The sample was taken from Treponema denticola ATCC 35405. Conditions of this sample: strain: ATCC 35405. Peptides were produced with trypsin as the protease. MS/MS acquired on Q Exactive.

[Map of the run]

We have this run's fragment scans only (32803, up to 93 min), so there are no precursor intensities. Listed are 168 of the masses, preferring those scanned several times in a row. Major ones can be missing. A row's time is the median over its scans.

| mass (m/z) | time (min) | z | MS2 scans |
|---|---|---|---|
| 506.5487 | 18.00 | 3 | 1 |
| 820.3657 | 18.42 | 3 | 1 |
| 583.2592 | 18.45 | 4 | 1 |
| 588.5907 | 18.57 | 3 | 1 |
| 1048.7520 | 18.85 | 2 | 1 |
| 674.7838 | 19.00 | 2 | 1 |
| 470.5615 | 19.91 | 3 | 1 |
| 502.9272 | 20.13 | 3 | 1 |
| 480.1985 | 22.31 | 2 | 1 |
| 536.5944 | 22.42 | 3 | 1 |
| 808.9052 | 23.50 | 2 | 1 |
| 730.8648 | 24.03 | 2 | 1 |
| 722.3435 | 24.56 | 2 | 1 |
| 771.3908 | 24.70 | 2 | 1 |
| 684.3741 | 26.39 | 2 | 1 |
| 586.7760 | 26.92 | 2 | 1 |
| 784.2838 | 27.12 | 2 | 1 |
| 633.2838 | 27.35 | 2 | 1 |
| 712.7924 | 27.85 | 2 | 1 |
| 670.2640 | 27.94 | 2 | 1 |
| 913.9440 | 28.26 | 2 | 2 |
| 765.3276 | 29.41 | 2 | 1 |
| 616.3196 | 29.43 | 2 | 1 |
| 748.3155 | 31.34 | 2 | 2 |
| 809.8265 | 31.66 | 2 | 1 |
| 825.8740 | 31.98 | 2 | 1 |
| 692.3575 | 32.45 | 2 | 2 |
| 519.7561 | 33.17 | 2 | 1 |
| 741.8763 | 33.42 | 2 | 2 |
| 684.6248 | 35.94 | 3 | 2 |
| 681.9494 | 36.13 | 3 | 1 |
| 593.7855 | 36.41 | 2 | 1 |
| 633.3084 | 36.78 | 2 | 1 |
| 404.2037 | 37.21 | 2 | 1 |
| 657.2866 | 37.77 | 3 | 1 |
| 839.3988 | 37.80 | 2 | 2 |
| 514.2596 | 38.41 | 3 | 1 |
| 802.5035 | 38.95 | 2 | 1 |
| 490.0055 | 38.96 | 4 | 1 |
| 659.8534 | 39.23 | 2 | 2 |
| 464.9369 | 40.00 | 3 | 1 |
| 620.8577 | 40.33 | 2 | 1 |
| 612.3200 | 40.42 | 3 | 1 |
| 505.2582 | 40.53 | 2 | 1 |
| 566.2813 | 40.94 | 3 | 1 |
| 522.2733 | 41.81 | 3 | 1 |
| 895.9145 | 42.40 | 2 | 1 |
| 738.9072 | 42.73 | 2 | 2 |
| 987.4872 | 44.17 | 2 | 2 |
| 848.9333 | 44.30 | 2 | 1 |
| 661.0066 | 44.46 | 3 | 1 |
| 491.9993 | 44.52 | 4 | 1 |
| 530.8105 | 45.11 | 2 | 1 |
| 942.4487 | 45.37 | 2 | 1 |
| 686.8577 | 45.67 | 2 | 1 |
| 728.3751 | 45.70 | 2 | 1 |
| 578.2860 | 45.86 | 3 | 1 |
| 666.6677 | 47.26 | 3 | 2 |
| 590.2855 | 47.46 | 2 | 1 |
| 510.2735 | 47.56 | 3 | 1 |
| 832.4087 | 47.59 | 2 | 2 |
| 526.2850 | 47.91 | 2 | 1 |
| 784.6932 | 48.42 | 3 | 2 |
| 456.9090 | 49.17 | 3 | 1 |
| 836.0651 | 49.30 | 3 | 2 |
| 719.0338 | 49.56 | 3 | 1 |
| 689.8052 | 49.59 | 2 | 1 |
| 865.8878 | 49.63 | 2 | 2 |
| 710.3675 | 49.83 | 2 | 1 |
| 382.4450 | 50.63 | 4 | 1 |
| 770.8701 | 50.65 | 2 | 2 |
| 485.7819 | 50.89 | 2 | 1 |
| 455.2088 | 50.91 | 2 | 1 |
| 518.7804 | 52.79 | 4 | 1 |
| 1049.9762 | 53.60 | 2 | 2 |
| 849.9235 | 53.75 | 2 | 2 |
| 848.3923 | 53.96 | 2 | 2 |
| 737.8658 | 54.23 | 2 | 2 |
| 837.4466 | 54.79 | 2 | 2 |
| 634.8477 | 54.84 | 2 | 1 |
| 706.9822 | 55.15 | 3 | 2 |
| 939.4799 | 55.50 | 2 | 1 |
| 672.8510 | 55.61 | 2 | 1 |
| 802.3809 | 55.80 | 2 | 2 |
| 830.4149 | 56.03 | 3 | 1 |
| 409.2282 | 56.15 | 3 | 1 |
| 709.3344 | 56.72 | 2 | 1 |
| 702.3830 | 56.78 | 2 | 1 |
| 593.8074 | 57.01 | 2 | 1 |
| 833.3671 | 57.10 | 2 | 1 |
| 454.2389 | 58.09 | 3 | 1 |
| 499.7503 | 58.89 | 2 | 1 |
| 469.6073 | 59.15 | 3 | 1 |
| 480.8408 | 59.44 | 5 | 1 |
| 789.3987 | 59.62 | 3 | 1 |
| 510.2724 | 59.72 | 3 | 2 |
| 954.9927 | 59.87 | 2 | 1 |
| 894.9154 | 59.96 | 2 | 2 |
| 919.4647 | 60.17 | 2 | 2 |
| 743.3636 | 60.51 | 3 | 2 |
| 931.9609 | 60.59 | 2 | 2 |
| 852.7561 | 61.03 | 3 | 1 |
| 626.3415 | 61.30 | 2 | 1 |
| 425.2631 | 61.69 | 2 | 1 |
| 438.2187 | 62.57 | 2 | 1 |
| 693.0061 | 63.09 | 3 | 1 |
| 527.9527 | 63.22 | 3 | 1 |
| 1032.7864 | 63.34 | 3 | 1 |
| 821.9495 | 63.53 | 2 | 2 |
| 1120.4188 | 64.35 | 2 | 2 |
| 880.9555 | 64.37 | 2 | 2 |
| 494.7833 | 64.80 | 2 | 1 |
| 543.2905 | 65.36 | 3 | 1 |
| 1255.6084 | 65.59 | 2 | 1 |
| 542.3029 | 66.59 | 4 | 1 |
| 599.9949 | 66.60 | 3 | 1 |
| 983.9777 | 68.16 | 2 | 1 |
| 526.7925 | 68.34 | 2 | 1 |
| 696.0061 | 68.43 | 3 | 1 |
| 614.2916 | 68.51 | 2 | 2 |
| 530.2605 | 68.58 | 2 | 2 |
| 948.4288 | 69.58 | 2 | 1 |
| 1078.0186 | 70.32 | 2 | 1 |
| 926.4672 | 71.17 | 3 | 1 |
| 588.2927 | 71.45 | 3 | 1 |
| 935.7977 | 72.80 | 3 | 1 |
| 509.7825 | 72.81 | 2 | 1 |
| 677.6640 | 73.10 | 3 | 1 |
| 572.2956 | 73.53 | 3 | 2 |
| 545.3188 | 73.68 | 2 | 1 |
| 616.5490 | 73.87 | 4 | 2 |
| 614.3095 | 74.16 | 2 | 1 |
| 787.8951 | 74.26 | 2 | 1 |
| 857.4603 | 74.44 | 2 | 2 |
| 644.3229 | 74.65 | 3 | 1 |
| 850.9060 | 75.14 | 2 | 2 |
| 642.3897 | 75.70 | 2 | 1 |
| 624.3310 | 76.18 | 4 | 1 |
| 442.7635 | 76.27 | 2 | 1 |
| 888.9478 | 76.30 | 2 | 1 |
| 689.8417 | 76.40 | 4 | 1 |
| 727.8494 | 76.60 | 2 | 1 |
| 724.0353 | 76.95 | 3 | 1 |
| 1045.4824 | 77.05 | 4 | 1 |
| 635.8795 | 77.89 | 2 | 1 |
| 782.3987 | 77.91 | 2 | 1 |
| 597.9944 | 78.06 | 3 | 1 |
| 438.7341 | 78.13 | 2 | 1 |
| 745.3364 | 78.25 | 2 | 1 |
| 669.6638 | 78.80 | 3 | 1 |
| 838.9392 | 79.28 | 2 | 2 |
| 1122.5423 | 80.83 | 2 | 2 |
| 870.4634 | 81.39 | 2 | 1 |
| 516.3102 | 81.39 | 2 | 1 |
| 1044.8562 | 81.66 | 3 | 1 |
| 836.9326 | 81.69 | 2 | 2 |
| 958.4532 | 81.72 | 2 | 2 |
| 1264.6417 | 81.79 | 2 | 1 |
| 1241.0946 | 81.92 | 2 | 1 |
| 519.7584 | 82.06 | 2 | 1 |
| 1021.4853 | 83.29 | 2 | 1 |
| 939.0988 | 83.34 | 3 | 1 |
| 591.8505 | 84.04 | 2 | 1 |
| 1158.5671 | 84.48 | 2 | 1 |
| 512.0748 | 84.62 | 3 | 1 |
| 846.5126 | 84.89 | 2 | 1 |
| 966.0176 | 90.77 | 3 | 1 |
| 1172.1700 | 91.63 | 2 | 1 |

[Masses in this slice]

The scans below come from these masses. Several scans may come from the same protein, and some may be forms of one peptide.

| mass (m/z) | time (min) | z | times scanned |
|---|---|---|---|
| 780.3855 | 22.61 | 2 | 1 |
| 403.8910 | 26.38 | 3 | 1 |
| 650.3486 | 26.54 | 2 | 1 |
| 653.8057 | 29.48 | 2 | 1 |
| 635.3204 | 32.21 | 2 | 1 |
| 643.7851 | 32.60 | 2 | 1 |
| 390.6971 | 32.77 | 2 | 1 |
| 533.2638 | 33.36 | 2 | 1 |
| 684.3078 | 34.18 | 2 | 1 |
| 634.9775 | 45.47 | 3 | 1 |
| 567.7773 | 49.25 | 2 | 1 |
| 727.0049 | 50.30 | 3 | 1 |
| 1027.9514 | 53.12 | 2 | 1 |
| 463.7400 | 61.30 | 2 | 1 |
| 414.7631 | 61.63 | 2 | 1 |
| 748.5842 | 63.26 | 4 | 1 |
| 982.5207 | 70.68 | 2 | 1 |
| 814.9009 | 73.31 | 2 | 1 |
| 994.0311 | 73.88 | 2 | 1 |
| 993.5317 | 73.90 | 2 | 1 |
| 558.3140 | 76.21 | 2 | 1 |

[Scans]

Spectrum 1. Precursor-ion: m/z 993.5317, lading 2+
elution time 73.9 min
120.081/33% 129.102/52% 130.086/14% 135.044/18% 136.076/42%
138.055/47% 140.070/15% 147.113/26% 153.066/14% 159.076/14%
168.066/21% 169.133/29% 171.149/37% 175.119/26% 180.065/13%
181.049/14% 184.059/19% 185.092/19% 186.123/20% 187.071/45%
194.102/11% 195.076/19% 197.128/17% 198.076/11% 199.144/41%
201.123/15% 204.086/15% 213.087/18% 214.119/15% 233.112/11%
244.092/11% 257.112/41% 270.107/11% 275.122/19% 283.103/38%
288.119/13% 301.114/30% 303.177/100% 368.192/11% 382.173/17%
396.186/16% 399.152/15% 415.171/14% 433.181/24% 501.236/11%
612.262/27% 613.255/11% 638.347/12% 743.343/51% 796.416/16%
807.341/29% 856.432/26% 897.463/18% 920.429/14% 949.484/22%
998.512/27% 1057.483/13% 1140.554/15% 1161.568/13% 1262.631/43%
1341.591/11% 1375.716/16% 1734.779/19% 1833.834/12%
What it could be:
1. VVLGNGAITYTTGTSGSFLK - 90%
Source protein: Leucine Rich Repeat domain protein (TDE_1660, Q73M50)
Marked peaks: 120.081 is F immonium, 129.102 is y1-H2O, 130.086 is y1-NH3, 136.076 is Y immonium, 147.113 is y1, 171.149 is a2, 199.144 is b2, 638.347 is y6, 796.416 is y8, 897.463 is y9, 998.512 is y10, 1161.568 is y11, 1262.631 is y12, 1375.716 is y13

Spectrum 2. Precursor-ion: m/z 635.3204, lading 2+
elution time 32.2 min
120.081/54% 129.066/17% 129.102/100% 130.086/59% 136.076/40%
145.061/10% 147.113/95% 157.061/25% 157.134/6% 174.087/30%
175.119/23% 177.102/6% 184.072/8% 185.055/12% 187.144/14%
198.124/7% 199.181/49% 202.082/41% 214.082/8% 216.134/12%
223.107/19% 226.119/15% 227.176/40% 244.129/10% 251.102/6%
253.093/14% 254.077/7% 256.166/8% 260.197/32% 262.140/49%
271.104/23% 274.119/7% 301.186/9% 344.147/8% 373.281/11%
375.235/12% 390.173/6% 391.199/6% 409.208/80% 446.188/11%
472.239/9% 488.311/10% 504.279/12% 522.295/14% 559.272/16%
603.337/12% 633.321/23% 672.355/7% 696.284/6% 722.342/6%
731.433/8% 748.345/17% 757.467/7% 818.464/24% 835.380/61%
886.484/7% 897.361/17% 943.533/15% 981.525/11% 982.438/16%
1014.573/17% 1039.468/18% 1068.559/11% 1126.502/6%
What it could be:
1. NSSYSKDDILK - 99%
Source protein: Glutamine-dependent NAD(+) synthetase (TDE_1400, Q73MV7)
Marked peaks: 129.102 is y1-H2O, 130.086 is y1-NH3, 136.076 is Y immonium, 147.113 is y1, 174.087 is a2, 184.072 is b2-H2O, 185.055 is b2-NH3, 202.082 is b2, 260.197 is y2, 271.104 is b3-H2O, 344.147 is DDI internal, 373.281 is y3, 446.188 is SKDD internal, 472.239 is KDDI internal, 488.311 is y4, 603.337 is y5, 731.433 is y6, 818.464 is y7, 897.361 is b8, 981.525 is y8, 1068.559 is y9

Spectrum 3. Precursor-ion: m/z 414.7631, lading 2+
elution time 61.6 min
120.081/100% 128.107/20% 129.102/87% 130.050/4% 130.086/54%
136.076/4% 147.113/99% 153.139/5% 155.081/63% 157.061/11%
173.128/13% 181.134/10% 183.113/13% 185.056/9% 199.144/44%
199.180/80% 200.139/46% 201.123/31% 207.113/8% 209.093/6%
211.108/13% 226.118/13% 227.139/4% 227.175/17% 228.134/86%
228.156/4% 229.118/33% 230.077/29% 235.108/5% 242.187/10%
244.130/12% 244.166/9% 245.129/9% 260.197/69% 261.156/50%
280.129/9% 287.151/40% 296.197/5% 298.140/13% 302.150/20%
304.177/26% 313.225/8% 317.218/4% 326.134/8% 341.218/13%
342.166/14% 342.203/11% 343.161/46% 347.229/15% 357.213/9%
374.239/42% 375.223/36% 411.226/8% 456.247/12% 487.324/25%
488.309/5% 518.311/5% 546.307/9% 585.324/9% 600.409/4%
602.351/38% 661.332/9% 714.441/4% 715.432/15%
What it could be:
1. LLNIDLK - 95%
Source protein: Glutamine-dependent NAD(+) synthetase (TDE_1400, Q73MV7)
Marked peaks: 129.102 is y1-H2O, 130.086 is y1-NH3, 147.113 is y1, 199.180 is a2, 227.175 is b2, 242.187 is y2-H2O, 260.197 is y2, 313.225 is a3, 341.218 is b3, 342.203 is IDL internal, 343.161 is NID internal, 357.213 is y3-H2O, 375.223 is y3, 456.247 is LNID internal, 488.309 is y4, 585.324 is y5-NH3, 602.351 is y5, 715.432 is y6

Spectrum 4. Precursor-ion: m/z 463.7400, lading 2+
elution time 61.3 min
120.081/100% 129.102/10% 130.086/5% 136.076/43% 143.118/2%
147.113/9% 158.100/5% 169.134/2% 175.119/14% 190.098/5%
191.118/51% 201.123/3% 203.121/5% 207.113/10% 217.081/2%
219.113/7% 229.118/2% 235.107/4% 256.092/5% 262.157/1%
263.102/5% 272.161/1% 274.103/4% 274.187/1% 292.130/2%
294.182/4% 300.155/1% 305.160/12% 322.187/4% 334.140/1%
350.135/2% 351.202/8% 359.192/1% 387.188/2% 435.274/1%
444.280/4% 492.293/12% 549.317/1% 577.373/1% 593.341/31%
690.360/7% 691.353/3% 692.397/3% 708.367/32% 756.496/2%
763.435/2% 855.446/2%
What it could be:
1. AFDTGIFR - 99%
Source protein: Leucine Rich Repeat domain protein (TDE_1660, Q73M50)
Marked peaks: 120.081 is F immonium, 175.119 is y1, 191.118 is a2, 217.081 is DT internal, 219.113 is b2, 235.107 is FD-CO internal, 256.092 is DTG-H2O internal, 263.102 is FD internal, 272.161 is TGI internal, 274.103 is DTG internal, 305.160 is y2-NH3, 322.187 is y2, 334.140 is b3, 387.188 is DTGI internal, 435.274 is y3, 492.293 is y4, 593.341 is y5, 690.360 is y6-H2O, 708.367 is y6

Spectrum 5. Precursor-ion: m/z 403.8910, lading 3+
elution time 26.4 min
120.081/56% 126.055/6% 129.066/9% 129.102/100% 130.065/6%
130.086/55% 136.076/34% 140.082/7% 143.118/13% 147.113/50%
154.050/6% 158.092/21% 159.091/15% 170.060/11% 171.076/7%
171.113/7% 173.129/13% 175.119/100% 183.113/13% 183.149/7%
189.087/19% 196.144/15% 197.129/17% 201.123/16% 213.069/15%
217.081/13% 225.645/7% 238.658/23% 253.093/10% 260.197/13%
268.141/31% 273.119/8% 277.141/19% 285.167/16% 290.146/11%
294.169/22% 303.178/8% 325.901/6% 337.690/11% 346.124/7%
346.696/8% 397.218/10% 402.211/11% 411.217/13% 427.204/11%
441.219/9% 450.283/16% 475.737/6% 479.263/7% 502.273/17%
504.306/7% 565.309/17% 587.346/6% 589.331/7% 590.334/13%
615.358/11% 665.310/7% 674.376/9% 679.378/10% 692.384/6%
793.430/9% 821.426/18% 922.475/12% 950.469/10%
What it could be:
1. HRPLTSEEIK - 99%
Source protein: Pseudouridine synthase (rluB, Q73PC4)
Marked peaks: 129.102 is y1-H2O, 130.086 is y1-NH3, 147.113 is y1, 260.197 is y2, 277.141 is b2-NH3, 294.169 is b2, 303.178 is b5^2, 337.690 is b6-H2O^2, 346.124 is SEE internal, 346.696 is b6^2, 402.211 is b7-H2O^2, 411.217 is b7^2, 475.737 is b8^2, 504.306 is b4, 587.346 is b5-H2O, 674.376 is b6-H2O, 692.384 is b6, 793.430 is a7, 821.426 is b7, 922.475 is a8, 950.469 is b8

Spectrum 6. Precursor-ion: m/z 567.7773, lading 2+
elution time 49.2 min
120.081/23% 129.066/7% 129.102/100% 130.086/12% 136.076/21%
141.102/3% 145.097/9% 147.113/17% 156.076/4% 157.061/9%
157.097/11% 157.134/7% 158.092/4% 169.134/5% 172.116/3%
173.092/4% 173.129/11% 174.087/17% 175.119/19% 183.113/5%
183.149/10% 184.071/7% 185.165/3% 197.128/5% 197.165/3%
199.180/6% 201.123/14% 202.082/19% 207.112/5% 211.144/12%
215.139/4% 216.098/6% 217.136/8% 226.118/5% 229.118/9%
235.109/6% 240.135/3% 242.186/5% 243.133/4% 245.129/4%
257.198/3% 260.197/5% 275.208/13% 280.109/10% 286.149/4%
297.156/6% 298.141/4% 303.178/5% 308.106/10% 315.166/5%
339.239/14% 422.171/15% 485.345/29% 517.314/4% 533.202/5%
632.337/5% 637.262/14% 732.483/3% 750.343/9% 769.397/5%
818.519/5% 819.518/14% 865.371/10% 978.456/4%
What it could be:
1. GVLDLSQC(cam)DK - 99%
Source protein: Leucine Rich Repeat domain protein (TDE_1660, Q73M50)
Marked peaks: 129.102 is a2, 130.086 is y1-NH3, 147.113 is y1, 157.097 is b2, 242.186 is a3, 422.171 is y3, 533.202 is y4-NH3, 637.262 is y5, 750.343 is y6, 865.371 is y7, 978.456 is y8

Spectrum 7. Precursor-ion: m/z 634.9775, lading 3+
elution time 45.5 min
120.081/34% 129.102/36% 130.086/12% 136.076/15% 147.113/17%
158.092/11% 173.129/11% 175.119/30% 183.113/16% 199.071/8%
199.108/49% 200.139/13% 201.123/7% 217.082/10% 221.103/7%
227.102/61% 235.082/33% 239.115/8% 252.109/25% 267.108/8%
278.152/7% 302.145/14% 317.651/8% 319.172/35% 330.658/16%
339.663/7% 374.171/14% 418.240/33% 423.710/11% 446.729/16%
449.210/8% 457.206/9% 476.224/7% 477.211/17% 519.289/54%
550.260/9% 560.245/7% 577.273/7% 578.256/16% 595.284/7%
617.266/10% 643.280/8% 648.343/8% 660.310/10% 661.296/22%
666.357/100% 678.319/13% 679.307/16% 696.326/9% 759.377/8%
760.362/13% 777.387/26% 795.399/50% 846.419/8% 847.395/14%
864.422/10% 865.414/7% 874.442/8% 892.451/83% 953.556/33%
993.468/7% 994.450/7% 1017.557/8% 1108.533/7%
What it could be:
1. QVEHTTVSEPEFTVGSR - 99%
Source protein: Leucine Rich Repeat domain protein (TDE_1660, Q73M50)
Marked peaks: 120.081 is F immonium, 158.092 is y1-NH3, 173.129 is TV-CO internal, 175.119 is y1, 183.113 is TV-H2O internal, 199.071 is SE-H2O internal, 199.108 is EP-CO internal, 200.139 is a2, 201.123 is TV internal, 217.082 is SE internal, 221.103 is HT-H2O internal, 227.102 is EP internal, 239.115 is HT internal, 267.108 is EH internal, 302.145 is y3-NH3, 319.172 is y3, 339.663 is b6-H2O^2, 374.171 is PEF internal, 418.240 is y4, 446.729 is y8^2, 476.224 is b4-H2O, 477.211 is b4-NH3, 519.289 is y5, 577.273 is b5-H2O, 578.256 is b5-NH3, 595.284 is b5, 648.343 is y6-H2O, 666.357 is y6, 678.319 is b6-H2O, 679.307 is b6-NH3, 696.326 is b6, 777.387 is b7-H2O, 795.399 is b7, 864.422 is b8-H2O, 874.442 is y8-H2O, 892.451 is y8, 993.468 is b9-H2O, 994.450 is b9-NH3, 1108.533 is b10

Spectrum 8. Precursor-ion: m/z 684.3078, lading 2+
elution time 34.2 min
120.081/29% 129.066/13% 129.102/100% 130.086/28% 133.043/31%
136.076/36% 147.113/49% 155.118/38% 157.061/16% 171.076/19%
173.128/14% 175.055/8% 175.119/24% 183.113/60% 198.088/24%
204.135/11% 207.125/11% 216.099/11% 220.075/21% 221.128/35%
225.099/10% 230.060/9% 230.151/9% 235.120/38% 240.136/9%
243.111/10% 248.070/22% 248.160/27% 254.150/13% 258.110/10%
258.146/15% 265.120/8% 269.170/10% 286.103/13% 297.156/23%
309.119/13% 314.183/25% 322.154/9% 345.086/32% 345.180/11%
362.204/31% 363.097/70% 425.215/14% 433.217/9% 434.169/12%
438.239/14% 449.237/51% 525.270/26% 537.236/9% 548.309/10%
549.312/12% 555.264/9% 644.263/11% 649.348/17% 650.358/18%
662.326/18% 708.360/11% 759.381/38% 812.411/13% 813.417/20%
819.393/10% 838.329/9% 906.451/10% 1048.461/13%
What it could be:
1. C(cam)SDVFPHSYQK - 99%
Source protein: Leucine Rich Repeat domain protein (TDE_1660, Q73M50)
Marked peaks: 120.081 is F immonium, 129.102 is y1-H2O, 130.086 is y1-NH3, 133.043 is a1, 136.076 is Y immonium, 147.113 is y1, 220.075 is a2, 230.060 is b2-H2O, 248.070 is b2, 258.146 is y2-NH3, 322.154 is PHS internal, 345.086 is b3-H2O, 363.097 is b3, 438.239 is y3, 525.270 is y4, 662.326 is y5, 759.381 is y6, 906.451 is y7

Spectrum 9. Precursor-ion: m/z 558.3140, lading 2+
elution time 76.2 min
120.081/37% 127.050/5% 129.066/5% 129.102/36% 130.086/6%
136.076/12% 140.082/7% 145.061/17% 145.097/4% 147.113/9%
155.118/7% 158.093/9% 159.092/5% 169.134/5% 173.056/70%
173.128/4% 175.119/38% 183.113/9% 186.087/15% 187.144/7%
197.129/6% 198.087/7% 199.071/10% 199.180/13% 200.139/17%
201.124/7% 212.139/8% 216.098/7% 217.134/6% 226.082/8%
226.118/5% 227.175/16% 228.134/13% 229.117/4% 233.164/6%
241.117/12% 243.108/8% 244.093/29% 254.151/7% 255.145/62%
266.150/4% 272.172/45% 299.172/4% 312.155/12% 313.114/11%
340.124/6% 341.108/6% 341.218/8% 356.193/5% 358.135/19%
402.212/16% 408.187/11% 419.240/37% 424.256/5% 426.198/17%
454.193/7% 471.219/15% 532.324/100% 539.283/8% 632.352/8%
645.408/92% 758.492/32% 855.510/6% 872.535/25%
What it could be:
1. DGANLILFPR - 99%
Source protein: Glutamine-dependent NAD(+) synthetase (TDE_1400, Q73MV7)
Marked peaks: 120.081 is F immonium, 129.066 is GA internal, 145.061 is a2, 158.093 is y1-NH3, 173.056 is b2, 175.119 is y1, 186.087 is AN internal, 199.180 is LI-CO internal, 200.139 is NL-CO internal, 216.098 is a3, 226.082 is b3-H2O, 227.175 is LI internal, 228.134 is NL internal, 243.108 is GAN internal, 244.093 is b3, 255.145 is y2-NH3, 272.172 is y2, 299.172 is ANL internal, 340.124 is b4-H2O, 341.108 is b4-NH3, 341.218 is NLI internal, 356.193 is GANL internal, 358.135 is b4, 402.212 is y3-NH3, 419.240 is y3, 454.193 is b5-NH3, 471.219 is b5, 532.324 is y4, 645.408 is y5, 758.492 is y6, 855.510 is y7-NH3, 872.535 is y7

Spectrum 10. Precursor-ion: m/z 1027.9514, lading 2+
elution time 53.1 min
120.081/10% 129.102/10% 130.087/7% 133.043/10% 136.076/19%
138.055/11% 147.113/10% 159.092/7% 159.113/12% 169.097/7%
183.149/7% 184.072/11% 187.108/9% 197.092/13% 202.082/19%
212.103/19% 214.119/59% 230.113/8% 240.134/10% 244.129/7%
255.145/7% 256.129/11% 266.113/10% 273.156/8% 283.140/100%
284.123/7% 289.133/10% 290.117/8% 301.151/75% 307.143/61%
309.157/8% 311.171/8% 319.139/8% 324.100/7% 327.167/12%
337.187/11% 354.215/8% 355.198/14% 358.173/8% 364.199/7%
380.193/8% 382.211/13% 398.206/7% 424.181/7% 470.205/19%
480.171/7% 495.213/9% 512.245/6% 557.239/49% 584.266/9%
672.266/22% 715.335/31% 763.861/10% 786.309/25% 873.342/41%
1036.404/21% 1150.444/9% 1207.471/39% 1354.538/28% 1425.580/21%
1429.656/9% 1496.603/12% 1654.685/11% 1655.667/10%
What it could be:
1. VNSVGTAAFGNYSNDSYC(cam)K isolated at M+1 - 99%
Source protein: Leucine Rich Repeat domain protein (TDE_1660, Q73M50)
Marked peaks: 120.081 is F immonium, 129.102 is y1-H2O, 130.087 is y1-NH3, 133.043 is C(cam) immonium, 136.076 is Y immonium, 147.113 is y1, 159.113 is SV-CO internal, 169.097 is SV-H2O internal, 184.072 is NS-H2O internal, 187.108 is SV internal, 197.092 is b2-NH3, 202.082 is NS internal, 212.103 is GTA-H2O internal, 214.119 is b2, 230.113 is GTA internal, 244.129 is SVG internal, 273.156 is a3, 283.140 is b3-H2O, 284.123 is b3-NH3, 289.133 is y2-H2O, 290.117 is y2-NH3, 301.151 is b3, 307.143 is y2, 319.139 is FGN internal, 324.100 is YC(cam) internal, 358.173 is NSVG internal, 382.211 is b4-H2O, 470.205 is y3, 480.171 is YSND internal, 557.239 is y4, 672.266 is y5, 786.309 is y6, 873.342 is y7, 1036.404 is y8, 1150.444 is y9, 1207.471 is y10, 1354.538 is y11, 1425.580 is y12, 1496.603 is y13, 1654.685 is y15

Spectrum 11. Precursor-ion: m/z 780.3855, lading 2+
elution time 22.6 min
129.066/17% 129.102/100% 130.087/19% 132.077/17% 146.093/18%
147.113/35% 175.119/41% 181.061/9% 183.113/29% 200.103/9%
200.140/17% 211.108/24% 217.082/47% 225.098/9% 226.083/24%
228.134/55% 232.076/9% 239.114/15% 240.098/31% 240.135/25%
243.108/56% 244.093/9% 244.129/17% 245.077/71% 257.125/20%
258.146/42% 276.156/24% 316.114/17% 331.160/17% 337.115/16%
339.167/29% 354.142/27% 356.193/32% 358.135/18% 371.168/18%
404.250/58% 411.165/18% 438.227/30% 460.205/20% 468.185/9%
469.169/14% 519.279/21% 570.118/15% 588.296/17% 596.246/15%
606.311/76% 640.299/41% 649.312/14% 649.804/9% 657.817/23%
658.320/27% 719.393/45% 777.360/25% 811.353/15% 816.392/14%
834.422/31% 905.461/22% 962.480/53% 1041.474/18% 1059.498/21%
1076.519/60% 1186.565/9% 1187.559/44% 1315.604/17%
What it could be:
1. LNQQNGADISDKEK - 99%
Source protein: Leucine Rich Repeat domain protein (TDE_1660, Q73M50)
Marked peaks: 129.066 is GA internal, 129.102 is y1-H2O, 130.087 is y1-NH3, 147.113 is y1, 200.140 is a2, 211.108 is b2-NH3, 228.134 is b2, 243.108 is NQ internal, 244.093 is GAD internal, 244.129 is DK internal, 257.125 is QQ internal, 258.146 is y2-H2O, 276.156 is y2, 331.160 is SDK internal, 339.167 is b3-NH3, 356.193 is b3, 358.135 is NGAD internal, 371.168 is NQQ internal, 404.250 is y3, 460.205 is SDKE internal, 519.279 is y4, 588.296 is y5-H2O, 606.311 is y5, 657.817 is y12-H2O^2, 658.320 is y12-H2O^2 isotope, 719.393 is y6, 834.422 is y7, 905.461 is y8, 962.480 is y9, 1059.498 is y10-NH3, 1076.519 is y10, 1186.565 is y11-H2O, 1187.559 is y11-NH3, 1315.604 is y12-NH3

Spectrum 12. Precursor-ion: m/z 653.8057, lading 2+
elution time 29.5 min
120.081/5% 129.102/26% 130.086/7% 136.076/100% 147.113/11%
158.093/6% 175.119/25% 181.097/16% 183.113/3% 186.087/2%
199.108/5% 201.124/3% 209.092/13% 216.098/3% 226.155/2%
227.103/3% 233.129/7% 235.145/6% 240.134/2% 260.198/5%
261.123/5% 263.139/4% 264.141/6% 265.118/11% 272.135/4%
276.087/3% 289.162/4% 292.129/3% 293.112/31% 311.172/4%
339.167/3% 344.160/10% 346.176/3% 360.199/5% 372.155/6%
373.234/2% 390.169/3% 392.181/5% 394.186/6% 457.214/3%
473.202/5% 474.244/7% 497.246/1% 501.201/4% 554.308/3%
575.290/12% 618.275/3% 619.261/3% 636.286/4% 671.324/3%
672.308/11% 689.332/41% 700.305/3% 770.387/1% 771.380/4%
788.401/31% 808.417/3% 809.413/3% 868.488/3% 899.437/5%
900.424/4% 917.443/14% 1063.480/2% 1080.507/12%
What it could be:
1. EPYEVNTNANR - 99%
Source protein: Leucine Rich Repeat domain protein (TDE_1660, Q73M50)
Marked peaks: 136.076 is Y immonium, 158.093 is y1-NH3, 175.119 is y1, 186.087 is NA internal, 199.108 is a2, 209.092 is b2-H2O, 216.098 is NT internal, 227.103 is b2, 233.129 is PY-CO internal, 261.123 is PY internal, 265.118 is YE-CO internal, 272.135 is y2-NH3, 289.162 is y2, 293.112 is YE internal, 360.199 is y3, 372.155 is b3-H2O, 390.169 is b3, 392.181 is YEV internal, 457.214 is y4-NH3, 474.244 is y4, 501.201 is b4-H2O, 575.290 is y5, 618.275 is b5, 671.324 is y6-H2O, 672.308 is y6-NH3, 689.332 is y6, 770.387 is y7-H2O, 771.380 is y7-NH3, 788.401 is y7, 899.437 is y8-H2O, 900.424 is y8-NH3, 917.443 is y8, 1063.480 is y9-NH3, 1080.507 is y9

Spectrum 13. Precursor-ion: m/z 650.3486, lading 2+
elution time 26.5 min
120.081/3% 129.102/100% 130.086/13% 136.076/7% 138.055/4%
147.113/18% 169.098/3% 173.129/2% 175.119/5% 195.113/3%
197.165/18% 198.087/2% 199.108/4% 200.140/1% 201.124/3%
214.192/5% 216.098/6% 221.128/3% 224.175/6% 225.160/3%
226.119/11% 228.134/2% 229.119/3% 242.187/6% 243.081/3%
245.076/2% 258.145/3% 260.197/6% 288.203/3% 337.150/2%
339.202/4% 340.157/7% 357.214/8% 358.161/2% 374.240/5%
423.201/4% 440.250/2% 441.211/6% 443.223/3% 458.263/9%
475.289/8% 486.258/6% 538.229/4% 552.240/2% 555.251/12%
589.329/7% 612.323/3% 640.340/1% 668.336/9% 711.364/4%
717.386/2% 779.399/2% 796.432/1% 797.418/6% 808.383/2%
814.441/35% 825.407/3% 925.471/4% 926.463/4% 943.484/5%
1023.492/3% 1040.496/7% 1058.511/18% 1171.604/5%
What it could be:
1. KIDEPQNTNIK - 99%
Source protein: Leucine Rich Repeat domain protein (TDE_1660, Q73M50)
Marked peaks: 129.102 is y1-H2O, 130.086 is y1-NH3, 147.113 is y1, 198.087 is NT-H2O internal, 200.140 is NI-CO internal, 201.124 is ID-CO internal, 214.192 is a2, 216.098 is NT internal, 224.175 is b2-H2O, 225.160 is b2-NH3, 226.119 is PQ internal, 228.134 is NI internal, 229.119 is ID internal, 242.187 is b2, 245.076 is DE internal, 260.197 is y2, 339.202 is b3-H2O, 357.214 is b3, 358.161 is IDE internal, 374.240 is y3, 441.211 is PQNT internal, 443.223 is NTNI internal, 458.263 is y4-NH3, 475.289 is y4, 486.258 is b4, 555.251 is PQNTN internal, 589.329 is y5, 668.336 is PQNTNI internal, 711.364 is b6, 717.386 is y6, 796.432 is y7-H2O, 797.418 is y7-NH3, 808.383 is b7-NH3, 814.441 is y7, 825.407 is b7, 925.471 is y8-H2O, 926.463 is b8, 943.484 is y8, 1023.492 is b9-NH3, 1040.496 is b9, 1058.511 is y9, 1171.604 is y10

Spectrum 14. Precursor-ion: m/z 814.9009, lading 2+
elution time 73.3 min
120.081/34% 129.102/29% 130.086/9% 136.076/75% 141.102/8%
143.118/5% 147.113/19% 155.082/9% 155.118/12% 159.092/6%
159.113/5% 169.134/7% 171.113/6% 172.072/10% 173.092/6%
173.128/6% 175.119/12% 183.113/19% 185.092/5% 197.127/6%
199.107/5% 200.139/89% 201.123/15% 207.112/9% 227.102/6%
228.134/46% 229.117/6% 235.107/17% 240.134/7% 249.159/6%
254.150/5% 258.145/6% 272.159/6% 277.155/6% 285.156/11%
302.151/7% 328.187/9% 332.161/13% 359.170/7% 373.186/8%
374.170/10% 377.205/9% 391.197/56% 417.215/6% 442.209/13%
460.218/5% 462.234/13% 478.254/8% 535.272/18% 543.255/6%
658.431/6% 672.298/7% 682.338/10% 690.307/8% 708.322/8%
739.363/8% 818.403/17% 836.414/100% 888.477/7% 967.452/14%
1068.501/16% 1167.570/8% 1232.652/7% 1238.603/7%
What it could be:
1. NLYAVTMPGFGTTEK - 99%
Source protein: Glutamine-dependent NAD(+) synthetase (TDE_1400, Q73MV7)
Marked peaks: 120.081 is F immonium, 129.102 is y1-H2O, 130.086 is y1-NH3, 136.076 is Y immonium, 143.118 is AV-CO internal, 147.113 is y1, 155.082 is PG internal, 171.113 is AV internal, 173.128 is VT-CO internal, 183.113 is VT-H2O internal, 200.139 is a2, 201.123 is VT internal, 207.112 is YA-CO internal, 228.134 is b2, 235.107 is YA internal, 249.159 is LY-CO internal, 254.150 is AVT-H2O internal, 258.145 is y2-H2O, 272.159 is AVT internal, 277.155 is LY internal, 302.151 is PGF internal, 332.161 is VTM internal, 359.170 is PGFG internal, 373.186 is b3-H2O, 374.170 is b3-NH3, 377.205 is y3, 391.197 is b3, 460.218 is PGFGT internal, 462.234 is b4, 478.254 is y4, 535.272 is y5, 682.338 is y6, 739.363 is y7, 818.403 is y8-H2O, 836.414 is y8, 967.452 is y9, 1068.501 is y10, 1167.570 is y11, 1238.603 is y12

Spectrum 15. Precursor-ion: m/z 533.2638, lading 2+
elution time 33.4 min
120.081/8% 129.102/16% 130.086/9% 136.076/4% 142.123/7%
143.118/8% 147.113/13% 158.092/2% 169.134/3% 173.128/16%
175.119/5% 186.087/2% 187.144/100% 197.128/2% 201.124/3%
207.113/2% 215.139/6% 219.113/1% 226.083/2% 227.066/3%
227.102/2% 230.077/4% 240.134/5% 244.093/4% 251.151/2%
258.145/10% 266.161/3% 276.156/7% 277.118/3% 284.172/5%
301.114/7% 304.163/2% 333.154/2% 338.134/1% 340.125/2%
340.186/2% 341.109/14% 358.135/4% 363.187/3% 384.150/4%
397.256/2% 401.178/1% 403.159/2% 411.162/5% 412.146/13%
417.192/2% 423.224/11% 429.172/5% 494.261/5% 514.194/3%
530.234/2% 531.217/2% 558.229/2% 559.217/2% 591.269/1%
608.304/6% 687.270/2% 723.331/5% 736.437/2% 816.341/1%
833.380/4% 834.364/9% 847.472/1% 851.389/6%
What it could be:
1. TIQDNAFEK - 99%
Source protein: Leucine Rich Repeat domain protein (TDE_1660, Q73M50)
Marked peaks: 120.081 is F immonium, 129.102 is y1-H2O, 130.086 is y1-NH3, 147.113 is y1, 158.092 is NA-CO internal, 186.087 is NA internal, 187.144 is a2, 197.128 is b2-H2O, 215.139 is b2, 219.113 is AF internal, 230.077 is DN internal, 244.093 is QD internal, 258.145 is y2-H2O, 276.156 is y2, 277.118 is FE internal, 301.114 is DNA internal, 333.154 is NAF internal, 358.135 is QDN internal, 417.192 is y7-H2O^2, 423.224 is y3, 429.172 is QDNA internal, 494.261 is y4, 608.304 is y5, 723.331 is y6, 833.380 is y7-H2O, 834.364 is y7-NH3, 851.389 is y7

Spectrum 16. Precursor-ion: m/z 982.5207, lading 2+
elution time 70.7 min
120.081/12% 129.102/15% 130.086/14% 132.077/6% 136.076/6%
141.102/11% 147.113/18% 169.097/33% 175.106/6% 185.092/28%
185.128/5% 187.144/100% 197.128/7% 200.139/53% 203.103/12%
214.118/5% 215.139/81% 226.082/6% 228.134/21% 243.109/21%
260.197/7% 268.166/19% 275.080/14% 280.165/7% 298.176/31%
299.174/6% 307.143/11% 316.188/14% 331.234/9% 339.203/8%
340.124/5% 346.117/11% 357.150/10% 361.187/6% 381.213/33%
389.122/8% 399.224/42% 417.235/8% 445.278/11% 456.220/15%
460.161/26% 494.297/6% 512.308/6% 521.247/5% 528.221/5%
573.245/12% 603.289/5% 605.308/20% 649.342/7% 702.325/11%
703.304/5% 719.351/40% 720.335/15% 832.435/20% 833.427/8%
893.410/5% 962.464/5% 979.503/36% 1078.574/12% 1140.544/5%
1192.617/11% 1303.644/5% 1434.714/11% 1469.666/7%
What it could be:
1. TITTINQNVFINC(cam)NAIK - 99%
Source protein: Leucine Rich Repeat domain protein (TDE_1660, Q73M50)
Marked peaks: 120.081 is F immonium, 129.102 is y1-H2O, 130.086 is y1-NH3, 147.113 is y1, 175.106 is TT-CO internal, 185.092 is TT-H2O internal, 185.128 is AI internal, 187.144 is a2, 197.128 is b2-H2O, 200.139 is IN-CO internal, 203.103 is TT internal, 214.118 is NV internal, 215.139 is b2, 228.134 is IN internal, 243.109 is NQ internal, 260.197 is y2, 275.080 is NC(cam) internal, 298.176 is b3-H2O, 299.174 is NAI internal, 316.188 is b3, 331.234 is y3, 346.117 is C(cam)NA internal, 357.150 is NQN internal, 361.187 is NVF internal, 389.122 is NC(cam)N internal, 399.224 is b4-H2O, 417.235 is b4, 445.278 is y4, 456.220 is NQNV internal, 460.161 is NC(cam)NA internal, 512.308 is b5-H2O, 605.308 is y5, 702.325 is y6-NH3, 719.351 is y6, 832.435 is y7, 979.503 is y8, 1078.574 is y9, 1192.617 is y10, 1303.644 is y11-NH3, 1434.714 is y12

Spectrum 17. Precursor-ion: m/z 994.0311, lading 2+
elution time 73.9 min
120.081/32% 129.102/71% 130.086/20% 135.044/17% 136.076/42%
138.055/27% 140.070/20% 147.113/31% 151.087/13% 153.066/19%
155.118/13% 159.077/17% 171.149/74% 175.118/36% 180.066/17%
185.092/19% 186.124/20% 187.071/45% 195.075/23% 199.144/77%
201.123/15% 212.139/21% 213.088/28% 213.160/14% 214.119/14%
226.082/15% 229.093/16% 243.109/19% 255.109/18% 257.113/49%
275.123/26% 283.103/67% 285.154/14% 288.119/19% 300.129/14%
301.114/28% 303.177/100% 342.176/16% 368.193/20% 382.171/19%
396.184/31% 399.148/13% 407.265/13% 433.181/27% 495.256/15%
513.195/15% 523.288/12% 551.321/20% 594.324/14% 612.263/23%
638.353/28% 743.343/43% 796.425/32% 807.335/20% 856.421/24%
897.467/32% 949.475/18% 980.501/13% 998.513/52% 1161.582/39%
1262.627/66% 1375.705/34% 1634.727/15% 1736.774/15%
What it could be:
1. VVLGNGAITYTTGTSGSFLK isolated at M+1 - 95%
Source protein: Leucine Rich Repeat domain protein (TDE_1660, Q73M50)
Marked peaks: 120.081 is F immonium, 129.102 is y1-H2O, 130.086 is y1-NH3, 136.076 is Y immonium, 147.113 is y1, 171.149 is a2, 199.144 is b2, 229.093 is GNG internal, 243.109 is NGA internal, 285.154 is LGN internal, 300.129 is GNGA internal, 342.176 is LGNG internal, 407.265 is y3, 523.288 is b6-NH3, 551.321 is y5, 594.324 is b7-NH3, 638.353 is y6, 796.425 is y8, 897.467 is y9, 980.501 is y10-H2O, 998.513 is y10, 1161.582 is y11, 1262.627 is y12, 1375.705 is y13

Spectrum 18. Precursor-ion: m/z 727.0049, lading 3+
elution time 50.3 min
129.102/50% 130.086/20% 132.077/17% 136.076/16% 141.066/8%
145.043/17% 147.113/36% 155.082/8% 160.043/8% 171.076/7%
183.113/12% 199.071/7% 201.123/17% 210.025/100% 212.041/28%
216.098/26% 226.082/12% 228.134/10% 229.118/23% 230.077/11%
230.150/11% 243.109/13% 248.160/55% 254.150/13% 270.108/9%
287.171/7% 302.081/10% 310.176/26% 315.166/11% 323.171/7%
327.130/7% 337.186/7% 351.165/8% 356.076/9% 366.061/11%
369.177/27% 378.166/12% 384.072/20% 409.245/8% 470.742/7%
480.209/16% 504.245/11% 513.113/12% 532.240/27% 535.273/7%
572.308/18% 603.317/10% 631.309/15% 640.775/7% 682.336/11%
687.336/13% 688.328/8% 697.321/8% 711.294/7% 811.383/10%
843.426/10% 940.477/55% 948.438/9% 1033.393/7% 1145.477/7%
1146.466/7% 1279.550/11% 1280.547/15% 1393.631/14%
What it could be:
1. IDNQSGAVLTDDHEFTADTK isolated at M+2 - 85%
Source protein: Leucine Rich Repeat domain protein (TDE_1660, Q73M50)
Marked peaks: 129.102 is y1-H2O, 130.086 is y1-NH3, 147.113 is y1, 201.123 is a2, 216.098 is SGA internal, 228.134 is GAV internal, 229.118 is b2, 230.150 is y2-H2O, 248.160 is y2, 315.166 is a3, 378.166 is EFT internal, 532.240 is y9^2, 535.273 is y5, 682.336 is y6, 811.383 is y7, 948.438 is y8, 1279.550 is y11, 1280.547 is y11 isotope

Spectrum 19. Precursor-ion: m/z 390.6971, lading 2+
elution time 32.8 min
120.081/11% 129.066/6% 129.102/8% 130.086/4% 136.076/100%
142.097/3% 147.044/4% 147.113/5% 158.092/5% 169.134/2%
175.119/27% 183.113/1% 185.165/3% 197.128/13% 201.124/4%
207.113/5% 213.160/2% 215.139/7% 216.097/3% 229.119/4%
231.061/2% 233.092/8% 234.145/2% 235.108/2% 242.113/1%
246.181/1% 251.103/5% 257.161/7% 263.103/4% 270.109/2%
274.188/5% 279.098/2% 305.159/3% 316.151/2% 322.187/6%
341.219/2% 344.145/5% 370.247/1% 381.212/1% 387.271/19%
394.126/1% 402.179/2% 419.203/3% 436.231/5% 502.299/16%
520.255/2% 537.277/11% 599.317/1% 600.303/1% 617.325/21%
What it could be: no peptide assigned

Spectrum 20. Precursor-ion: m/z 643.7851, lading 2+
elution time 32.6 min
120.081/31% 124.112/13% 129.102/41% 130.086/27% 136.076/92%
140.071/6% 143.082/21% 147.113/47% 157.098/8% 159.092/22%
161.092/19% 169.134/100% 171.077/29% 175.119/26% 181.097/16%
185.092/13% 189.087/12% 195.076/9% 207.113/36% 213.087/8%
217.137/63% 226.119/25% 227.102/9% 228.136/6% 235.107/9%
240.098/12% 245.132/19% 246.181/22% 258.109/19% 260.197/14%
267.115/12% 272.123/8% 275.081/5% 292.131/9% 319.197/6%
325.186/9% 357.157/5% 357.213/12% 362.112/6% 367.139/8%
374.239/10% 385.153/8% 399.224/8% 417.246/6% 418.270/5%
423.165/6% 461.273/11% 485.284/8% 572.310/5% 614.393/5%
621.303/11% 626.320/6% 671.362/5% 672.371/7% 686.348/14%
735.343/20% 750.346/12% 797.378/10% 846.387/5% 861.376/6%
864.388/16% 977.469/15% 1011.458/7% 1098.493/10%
What it could be:
1. STSFENC(cam)SNLK - 99%
Source protein: Leucine Rich Repeat domain protein (TDE_1660, Q73M50)
Marked peaks: 120.081 is F immonium, 129.102 is y1-H2O, 130.086 is y1-NH3, 147.113 is y1, 161.092 is a2, 171.077 is b2-H2O, 189.087 is b2, 258.109 is b3-H2O, 260.197 is y2, 357.213 is y3-NH3, 362.112 is NC(cam)S internal, 374.239 is y3, 461.273 is y4, 621.303 is y5, 735.343 is y6, 864.388 is y7, 1011.458 is y8, 1098.493 is y9

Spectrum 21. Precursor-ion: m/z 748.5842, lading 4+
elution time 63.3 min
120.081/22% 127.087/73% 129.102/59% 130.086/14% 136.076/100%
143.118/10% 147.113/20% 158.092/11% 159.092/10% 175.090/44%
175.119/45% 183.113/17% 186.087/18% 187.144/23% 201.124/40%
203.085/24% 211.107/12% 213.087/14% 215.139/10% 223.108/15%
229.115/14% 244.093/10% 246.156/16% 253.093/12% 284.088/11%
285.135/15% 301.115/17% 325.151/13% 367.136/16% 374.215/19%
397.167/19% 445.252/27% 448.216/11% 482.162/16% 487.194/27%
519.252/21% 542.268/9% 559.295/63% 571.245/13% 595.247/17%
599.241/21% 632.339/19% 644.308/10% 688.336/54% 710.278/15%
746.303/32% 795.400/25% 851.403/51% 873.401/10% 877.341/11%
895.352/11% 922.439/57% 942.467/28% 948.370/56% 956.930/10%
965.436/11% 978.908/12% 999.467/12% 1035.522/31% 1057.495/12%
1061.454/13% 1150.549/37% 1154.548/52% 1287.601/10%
What it could be:
1. AMMQHFSDIGQDIDNHDIAYENAQAR isolated at M+1 - 98%
Source protein: Glutamine-dependent NAD(+) synthetase (TDE_1400, Q73MV7)
Marked peaks: 120.081 is F immonium, 136.076 is Y immonium, 158.092 is y1-NH3, 175.090 is a2, 175.119 is y1, 186.087 is GQ internal, 203.085 is b2, 244.093 is QD internal, 246.156 is y2, 253.093 is HD internal, 285.135 is HF internal, 301.115 is GQD internal, 367.136 is DNH internal, 374.215 is y3, 397.167 is MQH internal, 445.252 is y4, 482.162 is DNHD internal, 487.194 is HFSD internal, 542.268 is y5-NH3, 559.295 is y5, 571.245 is a5, 599.241 is b5, 644.308 is y11^2, 688.336 is y6, 851.403 is y7, 922.439 is y8, 948.370 is b8, 956.930 is y17-NH3^2, 965.436 is y17^2, 1035.522 is y9, 1061.454 is b9, 1150.549 is y10, 1287.601 is y11

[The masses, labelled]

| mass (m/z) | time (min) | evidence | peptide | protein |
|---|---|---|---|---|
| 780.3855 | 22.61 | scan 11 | LNQQNGADISDKEK | Leucine Rich Repeat domain protein (Q73M50) |
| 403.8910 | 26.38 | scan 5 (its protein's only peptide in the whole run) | HRPLTSEEIK | rluB (rests on one peptide) |
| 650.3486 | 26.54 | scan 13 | KIDEPQNTNIK | Leucine Rich Repeat domain protein (Q73M50) |
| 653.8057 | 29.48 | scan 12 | EPYEVNTNANR | Leucine Rich Repeat domain protein (Q73M50) |
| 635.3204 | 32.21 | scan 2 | NSSYSKDDILK | Glutamine-dependent NAD(+) synthetase (Q73MV7) |
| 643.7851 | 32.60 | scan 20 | STSFENC(cam)SNLK | Leucine Rich Repeat domain protein (Q73M50) |
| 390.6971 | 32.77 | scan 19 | unassigned | - |
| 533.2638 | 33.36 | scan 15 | TIQDNAFEK | Leucine Rich Repeat domain protein (Q73M50) |
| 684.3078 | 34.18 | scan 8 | C(cam)SDVFPHSYQK | Leucine Rich Repeat domain protein (Q73M50) |
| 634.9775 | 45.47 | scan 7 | QVEHTTVSEPEFTVGSR | Leucine Rich Repeat domain protein (Q73M50) |
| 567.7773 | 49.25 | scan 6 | GVLDLSQC(cam)DK | Leucine Rich Repeat domain protein (Q73M50) |
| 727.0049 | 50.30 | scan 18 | IDNQSGAVLTDDHEFTADTK isolated at M+2 | Leucine Rich Repeat domain protein (Q73M50) |
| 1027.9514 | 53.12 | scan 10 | VNSVGTAAFGNYSNDSYC(cam)K isolated at M+1 | Leucine Rich Repeat domain protein (Q73M50) |
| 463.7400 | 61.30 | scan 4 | AFDTGIFR | Leucine Rich Repeat domain protein (Q73M50) |
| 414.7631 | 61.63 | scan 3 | LLNIDLK | Glutamine-dependent NAD(+) synthetase (Q73MV7) |
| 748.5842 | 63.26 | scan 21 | AMMQHFSDIGQDIDNHDIAYENAQAR isolated at M+1 | Glutamine-dependent NAD(+) synthetase (Q73MV7) |
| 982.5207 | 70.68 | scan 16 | TITTINQNVFINC(cam)NAIK | Leucine Rich Repeat domain protein (Q73M50) |
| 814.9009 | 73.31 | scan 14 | NLYAVTMPGFGTTEK | Glutamine-dependent NAD(+) synthetase (Q73MV7) |
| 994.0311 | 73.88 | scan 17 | VVLGNGAITYTTGTSGSFLK isolated at M+1 | Leucine Rich Repeat domain protein (Q73M50) |
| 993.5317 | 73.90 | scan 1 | VVLGNGAITYTTGTSGSFLK | Leucine Rich Repeat domain protein (Q73M50) |
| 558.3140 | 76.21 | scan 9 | DGANLILFPR | Glutamine-dependent NAD(+) synthetase (Q73MV7) |

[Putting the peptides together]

- Scans 1, 4, 6, 7, 8, 10, 11, 12, 13, 15, 16, 17, 18 and 20: 13 peptides of Leucine Rich Repeat domain protein (TDE_1660, Q73M50). These scans cover residues 35-45, 94-107, 120-130, 135-151, 262-281, 447-454, 485-501, 751-761, 911-919, 975-994, 1048-1057, 1256-1266 and 1470-1488 of its 1518 residues.
- Scans 2, 3, 9, 14 and 21: 5 peptides of Glutamine-dependent NAD(+) synthetase (TDE_1400, Q73MV7). These scans cover residues 48-57, 372-393, 417-442 and 582-592 of its 650 residues.